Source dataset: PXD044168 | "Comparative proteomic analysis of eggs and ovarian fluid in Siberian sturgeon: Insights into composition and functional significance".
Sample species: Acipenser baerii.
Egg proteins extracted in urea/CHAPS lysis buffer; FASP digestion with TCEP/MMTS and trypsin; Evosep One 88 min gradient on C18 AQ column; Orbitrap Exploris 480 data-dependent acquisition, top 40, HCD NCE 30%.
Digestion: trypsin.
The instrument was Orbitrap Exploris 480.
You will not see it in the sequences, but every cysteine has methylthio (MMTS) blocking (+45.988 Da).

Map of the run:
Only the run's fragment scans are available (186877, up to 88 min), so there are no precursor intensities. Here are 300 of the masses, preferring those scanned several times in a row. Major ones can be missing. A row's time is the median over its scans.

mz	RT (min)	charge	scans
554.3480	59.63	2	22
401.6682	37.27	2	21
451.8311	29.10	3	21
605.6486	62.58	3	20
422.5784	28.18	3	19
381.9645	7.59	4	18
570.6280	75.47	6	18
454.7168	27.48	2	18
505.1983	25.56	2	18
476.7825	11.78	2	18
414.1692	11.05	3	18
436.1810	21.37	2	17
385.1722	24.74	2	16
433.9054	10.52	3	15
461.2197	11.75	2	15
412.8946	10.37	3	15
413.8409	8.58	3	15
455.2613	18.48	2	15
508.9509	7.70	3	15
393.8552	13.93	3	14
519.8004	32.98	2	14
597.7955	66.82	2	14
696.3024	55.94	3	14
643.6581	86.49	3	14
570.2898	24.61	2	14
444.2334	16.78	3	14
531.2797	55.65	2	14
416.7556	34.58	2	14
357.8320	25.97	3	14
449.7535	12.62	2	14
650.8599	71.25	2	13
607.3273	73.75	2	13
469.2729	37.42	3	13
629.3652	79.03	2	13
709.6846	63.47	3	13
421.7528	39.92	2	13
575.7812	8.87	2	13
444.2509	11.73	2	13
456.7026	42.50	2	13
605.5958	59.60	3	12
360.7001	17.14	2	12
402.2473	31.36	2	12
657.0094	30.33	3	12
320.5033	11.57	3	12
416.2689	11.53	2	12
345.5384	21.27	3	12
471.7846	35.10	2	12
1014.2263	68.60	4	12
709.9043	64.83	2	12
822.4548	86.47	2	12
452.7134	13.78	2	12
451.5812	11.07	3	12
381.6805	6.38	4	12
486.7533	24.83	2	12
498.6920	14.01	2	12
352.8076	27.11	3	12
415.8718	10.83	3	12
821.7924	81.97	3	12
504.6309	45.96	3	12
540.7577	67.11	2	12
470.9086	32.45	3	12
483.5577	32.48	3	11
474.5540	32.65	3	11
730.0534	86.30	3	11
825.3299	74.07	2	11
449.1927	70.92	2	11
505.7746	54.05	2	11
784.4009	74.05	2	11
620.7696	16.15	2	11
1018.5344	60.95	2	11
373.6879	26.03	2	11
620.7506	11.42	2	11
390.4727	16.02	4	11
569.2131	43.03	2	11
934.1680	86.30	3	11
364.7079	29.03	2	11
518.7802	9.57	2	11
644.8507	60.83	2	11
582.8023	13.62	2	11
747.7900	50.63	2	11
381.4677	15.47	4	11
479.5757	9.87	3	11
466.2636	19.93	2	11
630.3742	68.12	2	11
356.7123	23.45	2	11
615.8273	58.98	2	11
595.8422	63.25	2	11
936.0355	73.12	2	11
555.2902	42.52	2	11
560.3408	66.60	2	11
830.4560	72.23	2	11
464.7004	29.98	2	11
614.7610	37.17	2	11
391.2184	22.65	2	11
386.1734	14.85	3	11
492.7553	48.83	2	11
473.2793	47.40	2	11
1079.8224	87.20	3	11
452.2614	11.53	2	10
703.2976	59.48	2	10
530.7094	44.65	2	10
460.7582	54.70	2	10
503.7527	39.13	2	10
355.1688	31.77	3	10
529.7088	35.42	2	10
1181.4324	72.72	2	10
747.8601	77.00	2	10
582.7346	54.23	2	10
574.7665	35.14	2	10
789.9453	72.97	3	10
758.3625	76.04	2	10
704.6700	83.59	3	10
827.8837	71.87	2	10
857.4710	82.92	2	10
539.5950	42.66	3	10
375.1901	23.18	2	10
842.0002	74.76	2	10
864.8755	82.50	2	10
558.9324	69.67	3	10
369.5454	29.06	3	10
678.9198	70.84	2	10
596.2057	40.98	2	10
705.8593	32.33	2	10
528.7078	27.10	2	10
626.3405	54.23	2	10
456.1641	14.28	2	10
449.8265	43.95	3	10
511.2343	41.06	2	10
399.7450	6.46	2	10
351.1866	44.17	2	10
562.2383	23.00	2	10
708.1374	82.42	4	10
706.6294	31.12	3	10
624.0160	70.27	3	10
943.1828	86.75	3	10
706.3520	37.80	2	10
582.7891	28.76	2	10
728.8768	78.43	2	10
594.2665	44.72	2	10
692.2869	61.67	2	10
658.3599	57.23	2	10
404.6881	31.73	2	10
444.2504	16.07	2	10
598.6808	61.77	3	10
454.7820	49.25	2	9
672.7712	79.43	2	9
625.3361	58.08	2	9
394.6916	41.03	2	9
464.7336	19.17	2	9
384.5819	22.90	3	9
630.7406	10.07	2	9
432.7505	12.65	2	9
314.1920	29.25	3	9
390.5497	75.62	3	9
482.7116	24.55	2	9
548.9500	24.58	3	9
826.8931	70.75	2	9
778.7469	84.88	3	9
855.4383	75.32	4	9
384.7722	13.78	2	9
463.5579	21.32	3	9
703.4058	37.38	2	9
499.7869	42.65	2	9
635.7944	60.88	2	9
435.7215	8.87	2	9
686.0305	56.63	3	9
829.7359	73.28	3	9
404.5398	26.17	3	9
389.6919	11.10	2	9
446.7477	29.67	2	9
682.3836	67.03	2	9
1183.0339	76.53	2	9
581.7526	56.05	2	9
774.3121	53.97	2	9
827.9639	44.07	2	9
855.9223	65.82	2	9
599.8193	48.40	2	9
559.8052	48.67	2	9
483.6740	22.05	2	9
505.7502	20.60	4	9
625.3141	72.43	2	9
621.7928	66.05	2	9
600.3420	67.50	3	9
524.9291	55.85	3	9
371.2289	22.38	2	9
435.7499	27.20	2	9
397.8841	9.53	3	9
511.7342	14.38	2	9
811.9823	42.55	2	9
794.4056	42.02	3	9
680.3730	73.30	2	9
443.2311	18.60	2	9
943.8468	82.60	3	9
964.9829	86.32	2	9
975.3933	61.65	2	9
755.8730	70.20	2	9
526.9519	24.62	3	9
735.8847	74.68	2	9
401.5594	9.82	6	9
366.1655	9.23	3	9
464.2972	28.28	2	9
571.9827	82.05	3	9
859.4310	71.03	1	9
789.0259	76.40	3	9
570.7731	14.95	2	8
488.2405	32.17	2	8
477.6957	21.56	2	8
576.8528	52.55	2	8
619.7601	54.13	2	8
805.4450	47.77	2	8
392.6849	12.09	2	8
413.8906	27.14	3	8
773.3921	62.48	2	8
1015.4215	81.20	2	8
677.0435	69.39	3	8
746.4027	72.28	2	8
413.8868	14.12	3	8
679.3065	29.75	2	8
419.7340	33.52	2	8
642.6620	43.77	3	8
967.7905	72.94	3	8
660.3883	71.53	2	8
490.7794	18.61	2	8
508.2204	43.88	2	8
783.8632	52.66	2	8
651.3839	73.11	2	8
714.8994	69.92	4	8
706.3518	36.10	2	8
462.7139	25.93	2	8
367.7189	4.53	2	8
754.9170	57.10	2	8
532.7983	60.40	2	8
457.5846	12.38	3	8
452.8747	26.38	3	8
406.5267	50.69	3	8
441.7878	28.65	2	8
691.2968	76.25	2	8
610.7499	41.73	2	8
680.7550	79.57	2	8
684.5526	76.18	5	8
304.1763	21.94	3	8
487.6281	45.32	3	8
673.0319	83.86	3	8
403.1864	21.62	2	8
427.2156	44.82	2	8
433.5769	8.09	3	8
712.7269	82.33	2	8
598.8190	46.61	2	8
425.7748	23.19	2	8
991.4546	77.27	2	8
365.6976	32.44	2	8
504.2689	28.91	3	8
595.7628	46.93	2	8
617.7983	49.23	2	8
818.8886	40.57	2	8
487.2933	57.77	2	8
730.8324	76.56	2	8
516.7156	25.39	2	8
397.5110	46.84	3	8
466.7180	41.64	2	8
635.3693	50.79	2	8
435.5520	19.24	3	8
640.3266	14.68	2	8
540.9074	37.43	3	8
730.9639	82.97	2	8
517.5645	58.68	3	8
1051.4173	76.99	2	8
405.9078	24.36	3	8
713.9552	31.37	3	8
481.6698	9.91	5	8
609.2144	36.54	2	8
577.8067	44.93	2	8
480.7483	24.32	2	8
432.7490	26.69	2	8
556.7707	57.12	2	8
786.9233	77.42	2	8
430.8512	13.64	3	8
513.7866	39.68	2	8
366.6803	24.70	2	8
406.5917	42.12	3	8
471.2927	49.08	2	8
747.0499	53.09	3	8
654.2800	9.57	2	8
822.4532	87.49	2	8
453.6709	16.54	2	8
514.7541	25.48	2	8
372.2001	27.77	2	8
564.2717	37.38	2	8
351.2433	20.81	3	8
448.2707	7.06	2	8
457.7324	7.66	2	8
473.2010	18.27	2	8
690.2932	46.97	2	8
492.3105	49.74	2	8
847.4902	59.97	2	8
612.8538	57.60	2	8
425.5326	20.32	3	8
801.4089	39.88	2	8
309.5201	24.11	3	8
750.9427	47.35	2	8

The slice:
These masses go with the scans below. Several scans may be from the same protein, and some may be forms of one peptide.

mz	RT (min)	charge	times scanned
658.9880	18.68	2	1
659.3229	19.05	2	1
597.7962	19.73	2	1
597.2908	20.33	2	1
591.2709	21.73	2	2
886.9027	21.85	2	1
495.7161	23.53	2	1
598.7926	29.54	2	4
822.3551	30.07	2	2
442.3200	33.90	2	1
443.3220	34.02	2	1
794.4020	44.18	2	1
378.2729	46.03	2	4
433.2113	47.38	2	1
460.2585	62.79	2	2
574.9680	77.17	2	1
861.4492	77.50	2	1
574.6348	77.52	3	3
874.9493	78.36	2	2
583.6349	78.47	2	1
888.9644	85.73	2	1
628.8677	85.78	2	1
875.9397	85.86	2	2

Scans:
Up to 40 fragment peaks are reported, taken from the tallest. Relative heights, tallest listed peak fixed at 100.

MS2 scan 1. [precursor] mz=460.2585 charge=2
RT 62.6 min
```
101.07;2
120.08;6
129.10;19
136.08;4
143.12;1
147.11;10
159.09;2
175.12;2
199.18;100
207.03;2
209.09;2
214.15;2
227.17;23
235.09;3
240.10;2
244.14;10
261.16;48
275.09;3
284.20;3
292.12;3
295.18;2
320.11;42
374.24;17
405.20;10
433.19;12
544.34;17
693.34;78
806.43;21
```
Peak assignments: {"147.11": "y1 +K", "261.16": "y2 +N", "374.24": "y3 +I", "544.34": "y5 +GL", "693.34": "y6 +C", "806.43": "y7 +L", "227.17": "b2 +LL", "433.19": "b4 +CG", "129.10": "y1-H2O", "199.18": "a2", "405.20": "a4", "207.03": "internal CG", "284.20": "internal GLI", "320.11": "internal LCG"}
Best hit: LLCGLINK (95%)

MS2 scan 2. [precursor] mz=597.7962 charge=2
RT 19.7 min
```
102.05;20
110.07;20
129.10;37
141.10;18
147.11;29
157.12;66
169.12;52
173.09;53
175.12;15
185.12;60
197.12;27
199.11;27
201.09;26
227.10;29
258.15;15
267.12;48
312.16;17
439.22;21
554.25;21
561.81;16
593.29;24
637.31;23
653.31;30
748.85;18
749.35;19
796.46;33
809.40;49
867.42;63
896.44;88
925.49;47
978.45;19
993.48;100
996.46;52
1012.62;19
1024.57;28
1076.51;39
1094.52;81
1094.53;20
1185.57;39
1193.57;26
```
Peak assignments: {"147.11": "y1 +K", "439.22": "y3 +YE", "554.25": "y4 +D", "653.31": "y5 +V", "809.40": "y7 +GV", "896.44": "y8 +S", "993.48": "y9 +P", "201.09": "b2 +AE", "129.10": "y1-H2O", "258.15": "y2-H2O", "173.09": "a2", "1193.57": "parent", "102.05": "immonium E"}
Best hit: AEPSGVVDYEK via the M+1 peak (90%)

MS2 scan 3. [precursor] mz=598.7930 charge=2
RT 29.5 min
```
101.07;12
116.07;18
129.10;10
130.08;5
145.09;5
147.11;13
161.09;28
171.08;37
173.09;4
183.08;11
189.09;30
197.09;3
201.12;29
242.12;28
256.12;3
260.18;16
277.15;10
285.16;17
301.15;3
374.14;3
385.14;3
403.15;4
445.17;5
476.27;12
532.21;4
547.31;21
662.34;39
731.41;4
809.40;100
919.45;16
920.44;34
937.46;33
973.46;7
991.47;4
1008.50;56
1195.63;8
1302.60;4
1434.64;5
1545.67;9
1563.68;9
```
Peak assignments: {"147.11": "y1 +K", "476.27": "y4 +SEL", "547.31": "y5 +A", "662.34": "y6 +D", "809.40": "y7 +F", "937.46": "y8 +Q", "1008.50": "y9 +A", "189.09": "b2 +ST", "129.10": "y1-H2O", "919.45": "y8-H2O", "920.44": "y8-NH3", "991.47": "y9-NH3", "171.08": "b2-H2O", "242.12": "b3-H2O", "161.09": "a2", "173.09": "internal TA", "301.15": "internal TAQ", "101.07": "immonium Q"}
Best hit: STAQFDASELK (99%)

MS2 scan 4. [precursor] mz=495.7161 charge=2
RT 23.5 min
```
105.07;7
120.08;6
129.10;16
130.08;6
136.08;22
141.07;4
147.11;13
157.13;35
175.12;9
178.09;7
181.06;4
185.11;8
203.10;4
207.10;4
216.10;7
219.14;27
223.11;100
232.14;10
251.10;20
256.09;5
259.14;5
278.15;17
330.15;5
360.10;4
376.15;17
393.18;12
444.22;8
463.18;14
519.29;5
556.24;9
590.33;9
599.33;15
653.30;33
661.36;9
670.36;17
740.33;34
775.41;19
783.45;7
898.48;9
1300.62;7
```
Peak assignments: {"147.11": "y1 +K", "278.15": "y2 +M", "393.18": "y3 +D", "556.24": "y4 +Y", "653.30": "y5 +P", "740.33": "y6 +S", "251.10": "b2 +SY", "376.15": "y3-NH3", "223.11": "a2", "463.18": "internal SPYD", "136.08": "immonium Y"}
Best hit: SYSPYDMK (99%)

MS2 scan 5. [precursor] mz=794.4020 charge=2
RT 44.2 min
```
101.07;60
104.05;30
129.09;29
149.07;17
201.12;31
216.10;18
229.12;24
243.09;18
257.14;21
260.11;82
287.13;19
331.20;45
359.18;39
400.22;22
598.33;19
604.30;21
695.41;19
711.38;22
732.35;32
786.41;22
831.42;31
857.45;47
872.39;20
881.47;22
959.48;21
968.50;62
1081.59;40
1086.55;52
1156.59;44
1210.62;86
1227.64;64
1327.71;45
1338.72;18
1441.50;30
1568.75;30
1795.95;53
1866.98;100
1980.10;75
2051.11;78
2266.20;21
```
Peak assignments: {"695.41": "y6", "881.47": "y7 +W", "968.50": "y8 +S", "1081.59": "y9 +L", "1227.64": "y10-NH3", "101.07": "immonium Q"}
Best hit: VDEYLSWQHAAIR (80%); else another sequence or form (20%)

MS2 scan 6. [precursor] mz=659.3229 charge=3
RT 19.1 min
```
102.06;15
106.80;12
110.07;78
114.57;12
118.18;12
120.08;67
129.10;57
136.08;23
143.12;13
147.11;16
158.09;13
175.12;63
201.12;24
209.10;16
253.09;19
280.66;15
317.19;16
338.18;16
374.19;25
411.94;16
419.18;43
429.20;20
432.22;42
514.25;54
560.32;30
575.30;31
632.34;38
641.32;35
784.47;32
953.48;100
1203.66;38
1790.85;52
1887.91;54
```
Peak assignments: {"175.12": "y1 +R", "317.19": "y3 +AA", "432.22": "y4 +D", "560.32": "y5 +K", "280.66": "y5^2", "338.18": "y6^2 +D", "1790.85": "y16", "1887.91": "y17 +P", "953.48": "b9", "158.09": "y1-NH3", "429.20": "y8-H2O^2", "201.12": "internal TV", "102.06": "immonium E", "120.08": "immonium F"}
Best hit: SPTVRPAEDFEADKDAAR via the M+1 peak (90%)

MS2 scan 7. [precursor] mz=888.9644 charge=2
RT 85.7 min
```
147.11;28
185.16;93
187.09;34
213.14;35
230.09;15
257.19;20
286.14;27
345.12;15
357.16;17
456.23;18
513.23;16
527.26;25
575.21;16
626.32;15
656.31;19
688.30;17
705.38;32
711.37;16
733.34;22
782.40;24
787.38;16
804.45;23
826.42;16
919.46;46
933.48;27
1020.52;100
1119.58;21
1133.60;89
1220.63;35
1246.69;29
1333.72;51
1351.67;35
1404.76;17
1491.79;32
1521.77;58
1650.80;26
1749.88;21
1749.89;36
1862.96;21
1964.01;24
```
Peak assignments: {"705.38": "y6", "804.45": "y7 +V", "933.48": "y8 +E", "1020.52": "y9 +S", "1133.60": "y10 +L", "1246.69": "y11 +L", "1333.72": "y12 +S", "1404.76": "y13 +A", "1491.79": "y14 +S", "286.14": "b3 +DAV", "513.23": "b6-H2O", "626.32": "b7-H2O"}
Best hit: DAVSASLLSEVTQELSK (99%)

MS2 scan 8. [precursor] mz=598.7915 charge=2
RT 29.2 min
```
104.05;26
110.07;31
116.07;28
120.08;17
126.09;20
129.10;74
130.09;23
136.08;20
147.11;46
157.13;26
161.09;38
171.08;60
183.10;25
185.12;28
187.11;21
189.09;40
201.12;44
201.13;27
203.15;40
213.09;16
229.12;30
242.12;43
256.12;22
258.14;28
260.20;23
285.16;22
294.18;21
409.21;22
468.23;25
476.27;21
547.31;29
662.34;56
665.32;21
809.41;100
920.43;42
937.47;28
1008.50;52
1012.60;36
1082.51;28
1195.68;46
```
Same precursor as scan 3 and at about the same time. Recurring here: scan 3's b2, y1, y4, y5, y6, y7, y8 and y9.
Peak assignments: {"147.11": "y1 +K", "260.20": "y2 +L", "476.27": "y4 +SE", "547.31": "y5 +A", "662.34": "y6 +D", "809.41": "y7 +F", "937.47": "y8 +Q", "1008.50": "y9 +A", "189.09": "b2 +ST", "920.43": "y8-NH3", "171.08": "b2-H2O", "242.12": "b3-H2O", "161.09": "a2", "120.08": "immonium F"}
Best hit: STAQFDASELK (99%)

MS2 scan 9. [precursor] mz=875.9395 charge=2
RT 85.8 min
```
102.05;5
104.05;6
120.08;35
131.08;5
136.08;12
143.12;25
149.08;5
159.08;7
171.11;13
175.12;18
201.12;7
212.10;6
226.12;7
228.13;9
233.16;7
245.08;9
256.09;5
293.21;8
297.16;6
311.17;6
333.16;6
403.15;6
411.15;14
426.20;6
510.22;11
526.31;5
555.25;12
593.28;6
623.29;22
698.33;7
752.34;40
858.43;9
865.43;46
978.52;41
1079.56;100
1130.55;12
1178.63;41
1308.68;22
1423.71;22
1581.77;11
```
Peak assignments: {"175.12": "y1 +R", "411.15": "y3 +CS", "510.22": "y4 +V", "623.29": "y5 +L", "752.34": "y6 +E", "865.43": "y7 +I", "978.52": "y8 +L", "1079.56": "y9 +T", "1178.63": "y10 +V", "171.11": "b2 +GL", "228.13": "b3 +G", "311.17": "b4-H2O", "426.20": "b5-H2O", "555.25": "b6-H2O", "143.12": "a2", "131.08": "internal GT-CO", "159.08": "internal GT", "201.12": "internal VT", "245.08": "internal DE"}
Best hit: GLGTDEVTLIELVCSR (99%)

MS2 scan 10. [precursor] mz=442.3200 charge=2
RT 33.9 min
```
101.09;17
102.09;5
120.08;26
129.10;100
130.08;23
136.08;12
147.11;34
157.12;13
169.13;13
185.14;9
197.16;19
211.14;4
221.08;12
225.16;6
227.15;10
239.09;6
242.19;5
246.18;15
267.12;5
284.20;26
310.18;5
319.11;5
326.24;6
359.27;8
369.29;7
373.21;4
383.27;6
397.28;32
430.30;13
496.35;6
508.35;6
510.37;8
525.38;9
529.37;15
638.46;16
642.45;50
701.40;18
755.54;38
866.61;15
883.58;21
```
Peak assignments: {"147.11": "y1 +K", "246.18": "y2 +V", "359.27": "y3 +L", "430.30": "y4 +A", "529.37": "y5 +V", "642.45": "y6 +L", "755.54": "y7 +L", "242.19": "b2 +KL", "525.38": "b5 +LVA", "638.46": "b6 +L", "225.16": "b2-NH3", "508.35": "b5-NH3", "284.20": "internal LVA", "326.24": "internal LLV", "383.27": "internal VALV"}
Best hit: KLLVALVK (99%)

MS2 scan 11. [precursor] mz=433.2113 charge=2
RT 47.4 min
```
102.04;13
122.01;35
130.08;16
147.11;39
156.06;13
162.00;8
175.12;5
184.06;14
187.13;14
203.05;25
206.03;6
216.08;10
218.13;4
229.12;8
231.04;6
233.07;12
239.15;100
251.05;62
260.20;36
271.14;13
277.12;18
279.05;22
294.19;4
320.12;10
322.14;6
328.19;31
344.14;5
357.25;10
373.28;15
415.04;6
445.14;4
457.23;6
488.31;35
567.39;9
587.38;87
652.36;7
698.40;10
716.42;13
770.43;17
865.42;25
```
Peak assignments: {"147.11": "y1 +K", "260.20": "y2 +L", "373.28": "y3 +L", "488.31": "y4 +D", "587.38": "y5 +V", "294.19": "y5^2", "716.42": "y6 +E", "279.05": "b2 +CE", "130.08": "y1-NH3", "698.40": "y6-H2O", "122.01": "a1", "251.05": "a2", "865.42": "parent", "229.12": "internal EV", "328.19": "internal VDL", "344.14": "internal EVD", "457.23": "internal EVDL"}
Best hit: CEVDLLK (99%)

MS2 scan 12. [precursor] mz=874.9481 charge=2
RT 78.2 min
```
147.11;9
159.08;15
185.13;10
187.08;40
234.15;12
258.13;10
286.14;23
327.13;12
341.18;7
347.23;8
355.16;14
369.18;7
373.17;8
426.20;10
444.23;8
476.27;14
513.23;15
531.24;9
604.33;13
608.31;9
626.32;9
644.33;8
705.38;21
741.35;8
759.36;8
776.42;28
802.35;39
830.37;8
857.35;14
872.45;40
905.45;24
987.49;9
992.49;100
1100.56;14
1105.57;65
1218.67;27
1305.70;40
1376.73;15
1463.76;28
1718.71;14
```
Peak assignments: {"234.15": "y2 +SK", "347.23": "y3 +L", "476.27": "y4 +E", "604.33": "y5 +Q", "705.38": "y6 +T", "776.42": "y7 +A", "905.45": "y8 +E", "992.49": "y9 +S", "1105.57": "y10 +L", "1218.67": "y11 +L", "1305.70": "y12 +S", "1376.73": "y13 +A", "1463.76": "y14 +S", "286.14": "b3 +DAV", "373.17": "b4 +S", "531.24": "b6 +AS", "644.33": "b7 +L", "444.23": "y8-H2O^2", "355.16": "b4-H2O", "426.20": "b5-H2O", "513.23": "b6-H2O", "626.32": "b7-H2O"}
Best hit: DAVSASLLSEATQELSK (99%)

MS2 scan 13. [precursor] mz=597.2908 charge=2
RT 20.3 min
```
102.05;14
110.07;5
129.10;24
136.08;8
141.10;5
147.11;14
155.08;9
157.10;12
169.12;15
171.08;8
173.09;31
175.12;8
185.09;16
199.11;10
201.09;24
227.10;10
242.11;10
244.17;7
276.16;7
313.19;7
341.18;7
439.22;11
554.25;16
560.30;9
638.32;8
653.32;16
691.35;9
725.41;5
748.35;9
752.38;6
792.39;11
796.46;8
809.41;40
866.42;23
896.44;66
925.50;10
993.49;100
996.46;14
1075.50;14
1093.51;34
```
Peak assignments: {"147.11": "y1 +K", "276.16": "y2 +E", "439.22": "y3 +Y", "554.25": "y4 +D", "653.32": "y5 +V", "752.38": "y6 +V", "809.41": "y7 +G", "896.44": "y8 +S", "993.49": "y9 +P", "129.10": "y1-H2O", "173.09": "a2", "157.10": "internal GV", "185.09": "internal PS", "199.11": "internal EP-CO", "227.10": "internal EP", "242.11": "internal PSG", "341.18": "internal PSGV", "102.05": "immonium E", "136.08": "immonium Y"}
Best hit: AEPSGVVDYEK (90%)

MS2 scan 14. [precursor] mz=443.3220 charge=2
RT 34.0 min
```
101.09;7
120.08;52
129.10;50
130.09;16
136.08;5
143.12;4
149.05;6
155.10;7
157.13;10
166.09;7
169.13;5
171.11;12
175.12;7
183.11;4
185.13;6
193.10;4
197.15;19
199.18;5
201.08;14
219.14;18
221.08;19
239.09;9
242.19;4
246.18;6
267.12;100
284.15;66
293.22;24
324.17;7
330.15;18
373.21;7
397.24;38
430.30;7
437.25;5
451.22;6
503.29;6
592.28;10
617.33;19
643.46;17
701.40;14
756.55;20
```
Peak assignments: {"246.18": "y2 +VK", "430.30": "y4 +AL", "242.19": "b2 +KL", "129.10": "y1-H2O"}
Best hit: KLLVALVK via the M+2 peak (45%); else another sequence or form (55%)

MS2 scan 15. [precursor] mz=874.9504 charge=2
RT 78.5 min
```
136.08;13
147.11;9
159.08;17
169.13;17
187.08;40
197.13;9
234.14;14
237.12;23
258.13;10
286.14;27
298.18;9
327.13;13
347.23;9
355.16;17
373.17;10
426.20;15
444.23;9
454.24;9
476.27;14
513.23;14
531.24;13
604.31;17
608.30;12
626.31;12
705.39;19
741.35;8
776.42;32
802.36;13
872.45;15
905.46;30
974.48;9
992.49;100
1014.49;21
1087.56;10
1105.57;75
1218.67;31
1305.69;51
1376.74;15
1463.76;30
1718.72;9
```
The same precursor as scan 12 and at about the same time. Shared peaks include that scan's y7, y8, y9, y10, y11, y12, y13 and y14.
Peak assignments: {"147.11": "y1 +K", "234.14": "y2 +S", "347.23": "y3 +L", "476.27": "y4 +E", "705.39": "y6 +TQ", "776.42": "y7 +A", "905.46": "y8 +E", "992.49": "y9 +S", "1105.57": "y10 +L", "1218.67": "y11 +L", "1305.69": "y12 +S", "1376.74": "y13 +A", "1463.76": "y14 +S", "286.14": "b3 +DAV", "373.17": "b4 +S", "531.24": "b6 +AS", "444.23": "y8-H2O^2", "974.48": "y9-H2O", "1087.56": "y10-H2O", "355.16": "b4-H2O", "426.20": "b5-H2O", "513.23": "b6-H2O", "626.31": "b7-H2O", "159.08": "a2"}
Best hit: DAVSASLLSEATQELSK (99%)

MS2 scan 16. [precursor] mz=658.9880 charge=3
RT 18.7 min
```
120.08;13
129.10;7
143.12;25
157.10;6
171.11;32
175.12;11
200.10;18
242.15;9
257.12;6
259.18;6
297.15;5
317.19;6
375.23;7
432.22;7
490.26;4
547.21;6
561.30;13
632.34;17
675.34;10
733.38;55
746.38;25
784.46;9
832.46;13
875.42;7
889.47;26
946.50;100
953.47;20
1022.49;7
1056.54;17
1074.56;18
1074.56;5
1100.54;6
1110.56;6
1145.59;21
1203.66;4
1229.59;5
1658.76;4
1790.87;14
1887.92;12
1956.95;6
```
Peak assignments: {"175.12": "y1 +R", "317.19": "y3 +AA", "432.22": "y4 +D", "675.34": "y6 +DK", "746.38": "y7 +A", "875.42": "y8 +E", "1022.49": "y9 +F", "1790.87": "y16", "1887.92": "y17 +P", "953.47": "b9", "1100.54": "b10 +F", "1658.76": "b15", "157.10": "a2", "120.08": "immonium F"}
Best hit: SPTVRPAEDFEADKDAAR (99%)
Probably mixed in: AVAQGGVTAADVTR [z=2] - b2 171.11, b3 242.15, y3 375.23, y4 490.26, y5 561.30, y6 632.34, y7 733.38, y8 832.46, y9 889.47, y10 946.50, y11 1074.56, y12 1145.59

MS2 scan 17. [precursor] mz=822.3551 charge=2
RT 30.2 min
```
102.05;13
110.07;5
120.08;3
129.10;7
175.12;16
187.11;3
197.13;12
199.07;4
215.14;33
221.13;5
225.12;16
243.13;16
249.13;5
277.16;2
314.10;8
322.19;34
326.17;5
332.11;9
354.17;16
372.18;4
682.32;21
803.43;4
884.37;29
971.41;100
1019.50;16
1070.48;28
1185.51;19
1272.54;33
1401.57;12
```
Peak assignments: {"175.12": "y1 +R", "322.19": "y2 +F", "682.32": "y6", "884.37": "y8 +SD", "971.41": "y9 +S", "1070.48": "y10 +V", "1185.51": "y11 +D", "1272.54": "y12 +S", "1401.57": "y13 +E", "243.13": "b2 +EL", "372.18": "b3 +E", "225.12": "b2-H2O", "354.17": "b3-H2O", "102.05": "a1", "215.14": "a2", "187.11": "internal VS", "314.10": "internal ESD-H2O", "332.11": "internal ESD", "120.08": "immonium F"}
Best hit: ELESDVSSDTSGDFR (99%)

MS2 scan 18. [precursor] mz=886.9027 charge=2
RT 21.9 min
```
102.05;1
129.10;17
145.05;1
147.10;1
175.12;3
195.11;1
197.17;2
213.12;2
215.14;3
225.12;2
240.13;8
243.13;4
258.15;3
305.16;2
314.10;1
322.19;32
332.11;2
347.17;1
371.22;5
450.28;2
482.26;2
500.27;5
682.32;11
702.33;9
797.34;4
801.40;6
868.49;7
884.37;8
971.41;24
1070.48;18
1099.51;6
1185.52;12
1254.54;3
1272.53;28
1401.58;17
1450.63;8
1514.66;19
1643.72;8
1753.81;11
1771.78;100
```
Peak assignments: {"175.12": "y1 +R", "322.19": "y2 +F", "682.32": "y6", "797.34": "y7 +D", "884.37": "y8 +S", "971.41": "y9 +S", "1070.48": "y10 +V", "1272.53": "y12 +SD", "1401.58": "y13 +E", "1514.66": "y14 +L", "1643.72": "y15 +E", "258.15": "b2 +KE", "371.22": "b3 +L", "500.27": "b4 +E", "702.33": "b6 +SD", "801.40": "b7 +V", "1450.63": "b14", "305.16": "y2-NH3", "1254.54": "y12-H2O", "240.13": "b2-H2O", "482.26": "b4-H2O", "215.14": "internal EL-CO", "225.12": "internal EL-H2O", "243.13": "internal EL", "314.10": "internal ESD-H2O", "332.11": "internal ESD"}
Best hit: KELESDVSSDTSGDFR via the M+1 peak (99%)

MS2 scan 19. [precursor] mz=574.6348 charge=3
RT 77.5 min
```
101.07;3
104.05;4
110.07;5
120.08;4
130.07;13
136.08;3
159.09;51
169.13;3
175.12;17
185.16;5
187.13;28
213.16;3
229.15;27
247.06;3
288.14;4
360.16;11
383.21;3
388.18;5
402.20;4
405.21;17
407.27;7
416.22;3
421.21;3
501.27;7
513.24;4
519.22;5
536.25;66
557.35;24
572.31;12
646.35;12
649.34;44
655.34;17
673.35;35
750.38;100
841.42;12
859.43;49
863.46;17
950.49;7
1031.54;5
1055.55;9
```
Peak assignments: {"175.12": "y1 +R", "405.21": "y3 +TE", "536.25": "y4 +M", "649.34": "y5 +I", "750.38": "y6 +T", "863.46": "y7 +I", "402.20": "b4", "501.27": "b5 +V", "572.31": "b6 +A", "673.35": "b7 +T", "859.43": "b8 +W", "388.18": "y3-NH3", "519.22": "y4-NH3", "1031.54": "y8-H2O", "655.34": "b7-H2O", "841.42": "b8-H2O", "421.21": "b8-H2O^2", "1055.55": "b10-H2O", "288.14": "internal TW", "104.05": "immonium M", "159.09": "immonium W"}
Best hit: KGTDVATWITIMTER (99%)

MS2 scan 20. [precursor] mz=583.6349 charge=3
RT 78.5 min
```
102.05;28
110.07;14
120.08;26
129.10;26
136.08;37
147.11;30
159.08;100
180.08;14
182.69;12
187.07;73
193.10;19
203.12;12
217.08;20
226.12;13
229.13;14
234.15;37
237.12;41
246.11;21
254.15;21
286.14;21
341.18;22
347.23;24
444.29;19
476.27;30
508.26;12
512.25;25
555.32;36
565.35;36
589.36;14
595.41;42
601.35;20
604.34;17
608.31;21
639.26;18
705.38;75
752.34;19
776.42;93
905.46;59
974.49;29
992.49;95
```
Same neutral mass as scan 12, at another charge and at about the same time. The peaks in common include that scan's y2, y3, y4, y5, y6, y7, y8 and y9.
Peak assignments: {"147.11": "y1 +K", "234.15": "y2 +S", "347.23": "y3 +L", "476.27": "y4 +E", "604.34": "y5 +Q", "705.38": "y6 +T", "776.42": "y7 +A", "905.46": "y8 +E", "992.49": "y9 +S", "187.07": "b2 +DA", "286.14": "b3 +V", "129.10": "y1-H2O", "974.49": "y9-H2O", "159.08": "a2", "217.08": "internal SE", "246.11": "internal SAS", "102.05": "immonium E"}
Best hit: DAVSASLLSEATQELSK (99%)

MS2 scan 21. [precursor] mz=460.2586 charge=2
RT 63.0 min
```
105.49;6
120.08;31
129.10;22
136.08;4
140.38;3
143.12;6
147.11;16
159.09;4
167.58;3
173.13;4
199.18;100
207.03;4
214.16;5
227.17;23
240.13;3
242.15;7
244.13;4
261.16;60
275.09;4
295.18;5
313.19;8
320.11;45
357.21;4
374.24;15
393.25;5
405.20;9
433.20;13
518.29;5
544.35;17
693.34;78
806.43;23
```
Same precursor as scan 1 and at about the same time. The peaks in common include scan 1's b2, b4, y1, y2, y3, y5, y6 and y7.
Peak assignments: {"147.11": "y1 +K", "261.16": "y2 +N", "374.24": "y3 +I", "544.35": "y5 +GL", "693.34": "y6 +C", "806.43": "y7 +L", "227.17": "b2 +LL", "433.20": "b4 +CG", "129.10": "y1-H2O", "244.13": "y2-NH3", "357.21": "y3-NH3", "199.18": "a2", "405.20": "a4", "207.03": "internal CG", "320.11": "internal LCG"}
Best hit: LLCGLINK (95%)

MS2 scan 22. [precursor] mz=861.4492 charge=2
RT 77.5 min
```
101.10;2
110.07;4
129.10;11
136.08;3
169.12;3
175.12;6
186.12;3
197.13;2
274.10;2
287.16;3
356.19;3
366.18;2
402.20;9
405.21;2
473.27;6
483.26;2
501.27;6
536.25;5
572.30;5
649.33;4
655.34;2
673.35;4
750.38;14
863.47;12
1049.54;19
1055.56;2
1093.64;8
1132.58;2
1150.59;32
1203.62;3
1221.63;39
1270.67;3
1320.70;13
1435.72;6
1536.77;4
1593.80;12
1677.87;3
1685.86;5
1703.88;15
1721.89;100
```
The same neutral mass as scan 19, in a different charge state and at about the same time. The peaks in common include scan 19's b6, b7, y1, y3, y4, y5, y6 and y7.
Peak assignments: {"175.12": "y1 +R", "405.21": "y3 +TE", "536.25": "y4 +M", "649.33": "y5 +I", "750.38": "y6 +T", "863.47": "y7 +I", "1049.54": "y8 +W", "1150.59": "y9 +T", "1221.63": "y10 +A", "1320.70": "y11 +V", "1435.72": "y12 +D", "1536.77": "y13 +T", "1593.80": "y14 +G", "186.12": "b2 +KG", "402.20": "b4 +TD", "501.27": "b5 +V", "572.30": "b6 +A", "673.35": "b7 +T", "1132.58": "y9-H2O", "1203.62": "y10-H2O", "483.26": "b5-H2O", "655.34": "b7-H2O", "1055.56": "b10-H2O", "473.27": "a5", "1721.89": "parent", "274.10": "internal GTD"}
Best hit: KGTDVATWITIMTER (99%)

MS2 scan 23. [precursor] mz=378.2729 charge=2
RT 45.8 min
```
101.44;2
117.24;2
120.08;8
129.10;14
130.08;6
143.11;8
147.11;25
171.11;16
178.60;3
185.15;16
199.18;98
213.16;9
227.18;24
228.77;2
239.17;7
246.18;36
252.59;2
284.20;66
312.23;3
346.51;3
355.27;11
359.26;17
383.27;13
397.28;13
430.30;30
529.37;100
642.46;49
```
Relative to scan 10, the neutral mass is about 128.09 Da lighter. Shared peaks include that scan's y1, y2, y3, y4, y5 and y6. Moved by the same mass: scan 10's b5 to 397.28 (b4 here).
Peak assignments: {"147.11": "y1 +K", "246.18": "y2 +V", "359.26": "y3 +L", "430.30": "y4 +A", "529.37": "y5 +V", "642.46": "y6 +L", "227.18": "b2 +LL", "397.28": "b4 +VA", "129.10": "y1-H2O", "199.18": "a2", "171.11": "internal VA", "213.16": "internal LV", "284.20": "internal LVA", "383.27": "internal VALV"}
Best hit: LLVALVK (95%)

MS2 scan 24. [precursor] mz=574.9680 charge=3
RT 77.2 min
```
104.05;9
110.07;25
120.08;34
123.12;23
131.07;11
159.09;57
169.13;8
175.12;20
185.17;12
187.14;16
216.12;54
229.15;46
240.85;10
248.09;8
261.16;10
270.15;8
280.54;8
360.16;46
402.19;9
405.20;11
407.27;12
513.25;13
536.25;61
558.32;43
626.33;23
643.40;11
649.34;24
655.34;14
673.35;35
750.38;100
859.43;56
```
Peak assignments: {"175.12": "y1 +R", "405.20": "y3 +TE", "536.25": "y4 +M", "649.34": "y5 +I", "750.38": "y6 +T", "673.35": "b7", "859.43": "b8 +W", "270.15": "b3-NH3", "655.34": "b7-H2O", "104.05": "immonium M"}
Best hit: KGTDVATWITIMTER via the M+1 peak (99%)

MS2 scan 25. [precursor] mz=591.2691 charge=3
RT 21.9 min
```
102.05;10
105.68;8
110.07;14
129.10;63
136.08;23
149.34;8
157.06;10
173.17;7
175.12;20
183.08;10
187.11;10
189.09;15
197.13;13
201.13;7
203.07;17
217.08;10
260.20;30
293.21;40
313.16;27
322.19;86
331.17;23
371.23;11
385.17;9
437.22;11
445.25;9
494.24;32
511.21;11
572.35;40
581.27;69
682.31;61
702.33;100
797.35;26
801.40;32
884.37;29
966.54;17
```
Relative to scan 17, this peptide measures about 128.09 Da heavier. Shared peaks include that scan's y1, y2, y6 and y8. Shifted by that mass: that scan's b2 to 371.23 (b3 here).
Peak assignments: {"175.12": "y1 +R", "322.19": "y2 +F", "437.22": "y3 +D", "494.24": "y4 +G", "581.27": "y5 +S", "682.31": "y6 +T", "797.35": "y7 +D", "884.37": "y8 +S", "371.23": "b3 +KEL", "702.33": "b6 +ESD", "801.40": "b7 +V", "187.11": "internal VS", "189.09": "internal TS", "203.07": "internal SD", "217.08": "internal ES", "102.05": "immonium E"}
Best hit: KELESDVSSDTSGDFR (99%)

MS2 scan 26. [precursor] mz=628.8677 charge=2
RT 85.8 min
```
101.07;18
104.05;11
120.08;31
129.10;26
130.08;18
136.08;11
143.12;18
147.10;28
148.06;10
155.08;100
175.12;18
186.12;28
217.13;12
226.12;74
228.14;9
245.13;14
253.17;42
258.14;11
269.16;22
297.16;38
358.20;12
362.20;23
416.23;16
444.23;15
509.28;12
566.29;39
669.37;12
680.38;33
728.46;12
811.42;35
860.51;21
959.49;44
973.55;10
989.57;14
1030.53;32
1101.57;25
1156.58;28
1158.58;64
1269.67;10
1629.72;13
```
Peak assignments: {"860.51": "y8", "989.57": "y9 +E", "155.08": "b2 +GP", "104.05": "immonium M"}
Best hit: GPLESVILGLMK (90%)

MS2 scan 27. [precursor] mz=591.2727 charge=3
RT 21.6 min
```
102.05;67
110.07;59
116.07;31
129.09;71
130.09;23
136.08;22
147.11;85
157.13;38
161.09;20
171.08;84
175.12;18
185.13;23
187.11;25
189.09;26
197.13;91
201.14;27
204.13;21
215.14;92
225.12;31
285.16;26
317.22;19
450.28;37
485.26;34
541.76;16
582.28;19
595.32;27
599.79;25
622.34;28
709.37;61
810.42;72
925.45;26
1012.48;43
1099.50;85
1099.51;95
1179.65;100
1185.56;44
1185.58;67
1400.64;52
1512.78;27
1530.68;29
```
Compared with scan 17, the neutral mass is about 128.10 Da heavier. Moved by the same mass: that scan's y2 to 450.28 (y3 here), y6 to 810.42 (y7 here), y8 to 1012.48 (y9 here), y9 to 1099.50 (y10 here), y12 to 1400.64 (y13 here).
Peak assignments: {"147.11": "y1 +K", "450.28": "y3 +FR", "622.34": "y5 +GD", "709.37": "y6 +S", "810.42": "y7 +T", "925.45": "y8 +D", "1012.48": "y9 +S", "1099.50": "y10 +S", "599.79": "y11^2 +V", "1400.64": "y13 +SD", "130.09": "y1-NH3", "225.12": "b2-H2O", "102.05": "a1", "215.14": "a2", "161.09": "internal TS-CO", "171.08": "internal TS-H2O", "187.11": "internal VS", "189.09": "internal TS"}
Best hit: ELESDVSSDTSGDFRK (99%)

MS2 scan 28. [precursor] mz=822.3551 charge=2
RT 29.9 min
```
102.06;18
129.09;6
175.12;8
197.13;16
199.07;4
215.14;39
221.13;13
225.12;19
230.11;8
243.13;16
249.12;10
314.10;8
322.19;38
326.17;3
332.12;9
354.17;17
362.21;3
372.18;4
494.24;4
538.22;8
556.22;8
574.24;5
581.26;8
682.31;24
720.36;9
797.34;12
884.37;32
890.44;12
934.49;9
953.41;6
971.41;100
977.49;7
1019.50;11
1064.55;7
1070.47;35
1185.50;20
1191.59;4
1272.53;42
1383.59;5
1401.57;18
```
Same precursor as scan 17 and at about the same time. Shared peaks include that scan's y2, y6, y8, y9, y10, y11, y12 and y13.
Peak assignments: {"175.12": "y1 +R", "322.19": "y2 +F", "494.24": "y4 +GD", "581.26": "y5 +S", "682.31": "y6 +T", "797.34": "y7 +D", "884.37": "y8 +S", "971.41": "y9 +S", "1070.47": "y10 +V", "1185.50": "y11 +D", "1272.53": "y12 +S", "1401.57": "y13 +E", "243.13": "b2 +EL", "372.18": "b3 +E", "225.12": "b2-H2O", "354.17": "b3-H2O", "556.22": "b5-H2O", "102.06": "a1", "215.14": "a2"}
Best hit: ELESDVSSDTSGDFR (99%)

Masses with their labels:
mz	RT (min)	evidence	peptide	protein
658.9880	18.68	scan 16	SPTVRPAEDFEADKDAAR	ANXA2
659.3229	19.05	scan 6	SPTVRPAEDFEADKDAAR via the M+1 peak	ANXA2
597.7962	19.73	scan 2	AEPSGVVDYEK via the M+1 peak	ANXA2
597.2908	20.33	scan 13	AEPSGVVDYEK	ANXA2
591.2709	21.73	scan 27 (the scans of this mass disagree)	ELESDVSSDTSGDFRK	ANXA2
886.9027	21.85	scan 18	KELESDVSSDTSGDFR via the M+1 peak	ANXA2
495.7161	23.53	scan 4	SYSPYDMK	ANXA2
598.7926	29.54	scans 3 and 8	STAQFDASELK	ANXA2
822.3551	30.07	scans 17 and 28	ELESDVSSDTSGDFR	ANXA2
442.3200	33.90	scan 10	KLLVALVK	ANXA2
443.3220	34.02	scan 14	KLLVALVK via the M+2 peak (only a guess)	ANXA2, if the peptide is right
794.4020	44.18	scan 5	VDEYLSWQHAAIR (uncertain)	ATP-dependent RNA helicase (A0A662YM78), if the peptide is right
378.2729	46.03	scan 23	LLVALVK	ANXA2
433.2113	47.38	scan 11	CEVDLLK	ANXA2
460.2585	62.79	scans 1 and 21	LLCGLINK	ATP-dependent RNA helicase (A0A662YM78)
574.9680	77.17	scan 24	KGTDVATWITIMTER via the M+1 peak	ANXA2
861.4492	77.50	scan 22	KGTDVATWITIMTER	ANXA2
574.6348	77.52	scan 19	KGTDVATWITIMTER	ANXA2
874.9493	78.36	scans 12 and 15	DAVSASLLSEATQELSK	a variant or close relative of ATP-dependent RNA helicase (A0A662YM78)
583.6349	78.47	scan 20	DAVSASLLSEATQELSK	a variant or close relative of ATP-dependent RNA helicase (A0A662YM78)
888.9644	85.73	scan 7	DAVSASLLSEVTQELSK	ATP-dependent RNA helicase (A0A662YM78)
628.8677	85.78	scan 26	GPLESVILGLMK	ANXA2
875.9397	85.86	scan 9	GLGTDEVTLIELVCSR	ANXA2

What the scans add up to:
- Scans 1, 7, 12, 15, 20 and 21: 3 peptides of ATP-dependent RNA helicase (EOD39_14843, A0A662YM78, Acipenser ruthenus) or of its close relatives. Scan 5 may belong here too.
- Scans 2, 3, 4, 6, 8, 9, 10, 11, 13, 16, 17, 18, 19, 22, 23, 24, 25, 26, 27 and 28: 13 peptides of Annexin (ANXA2, A0AAD8CE96, Acipenser oxyrinchus). These scans cover residues 23-40, 92-114, 119-134, 152-175, 179-189, 205-219, 233-240 and 295-301 of its 338 residues. Scan 14 may belong here too.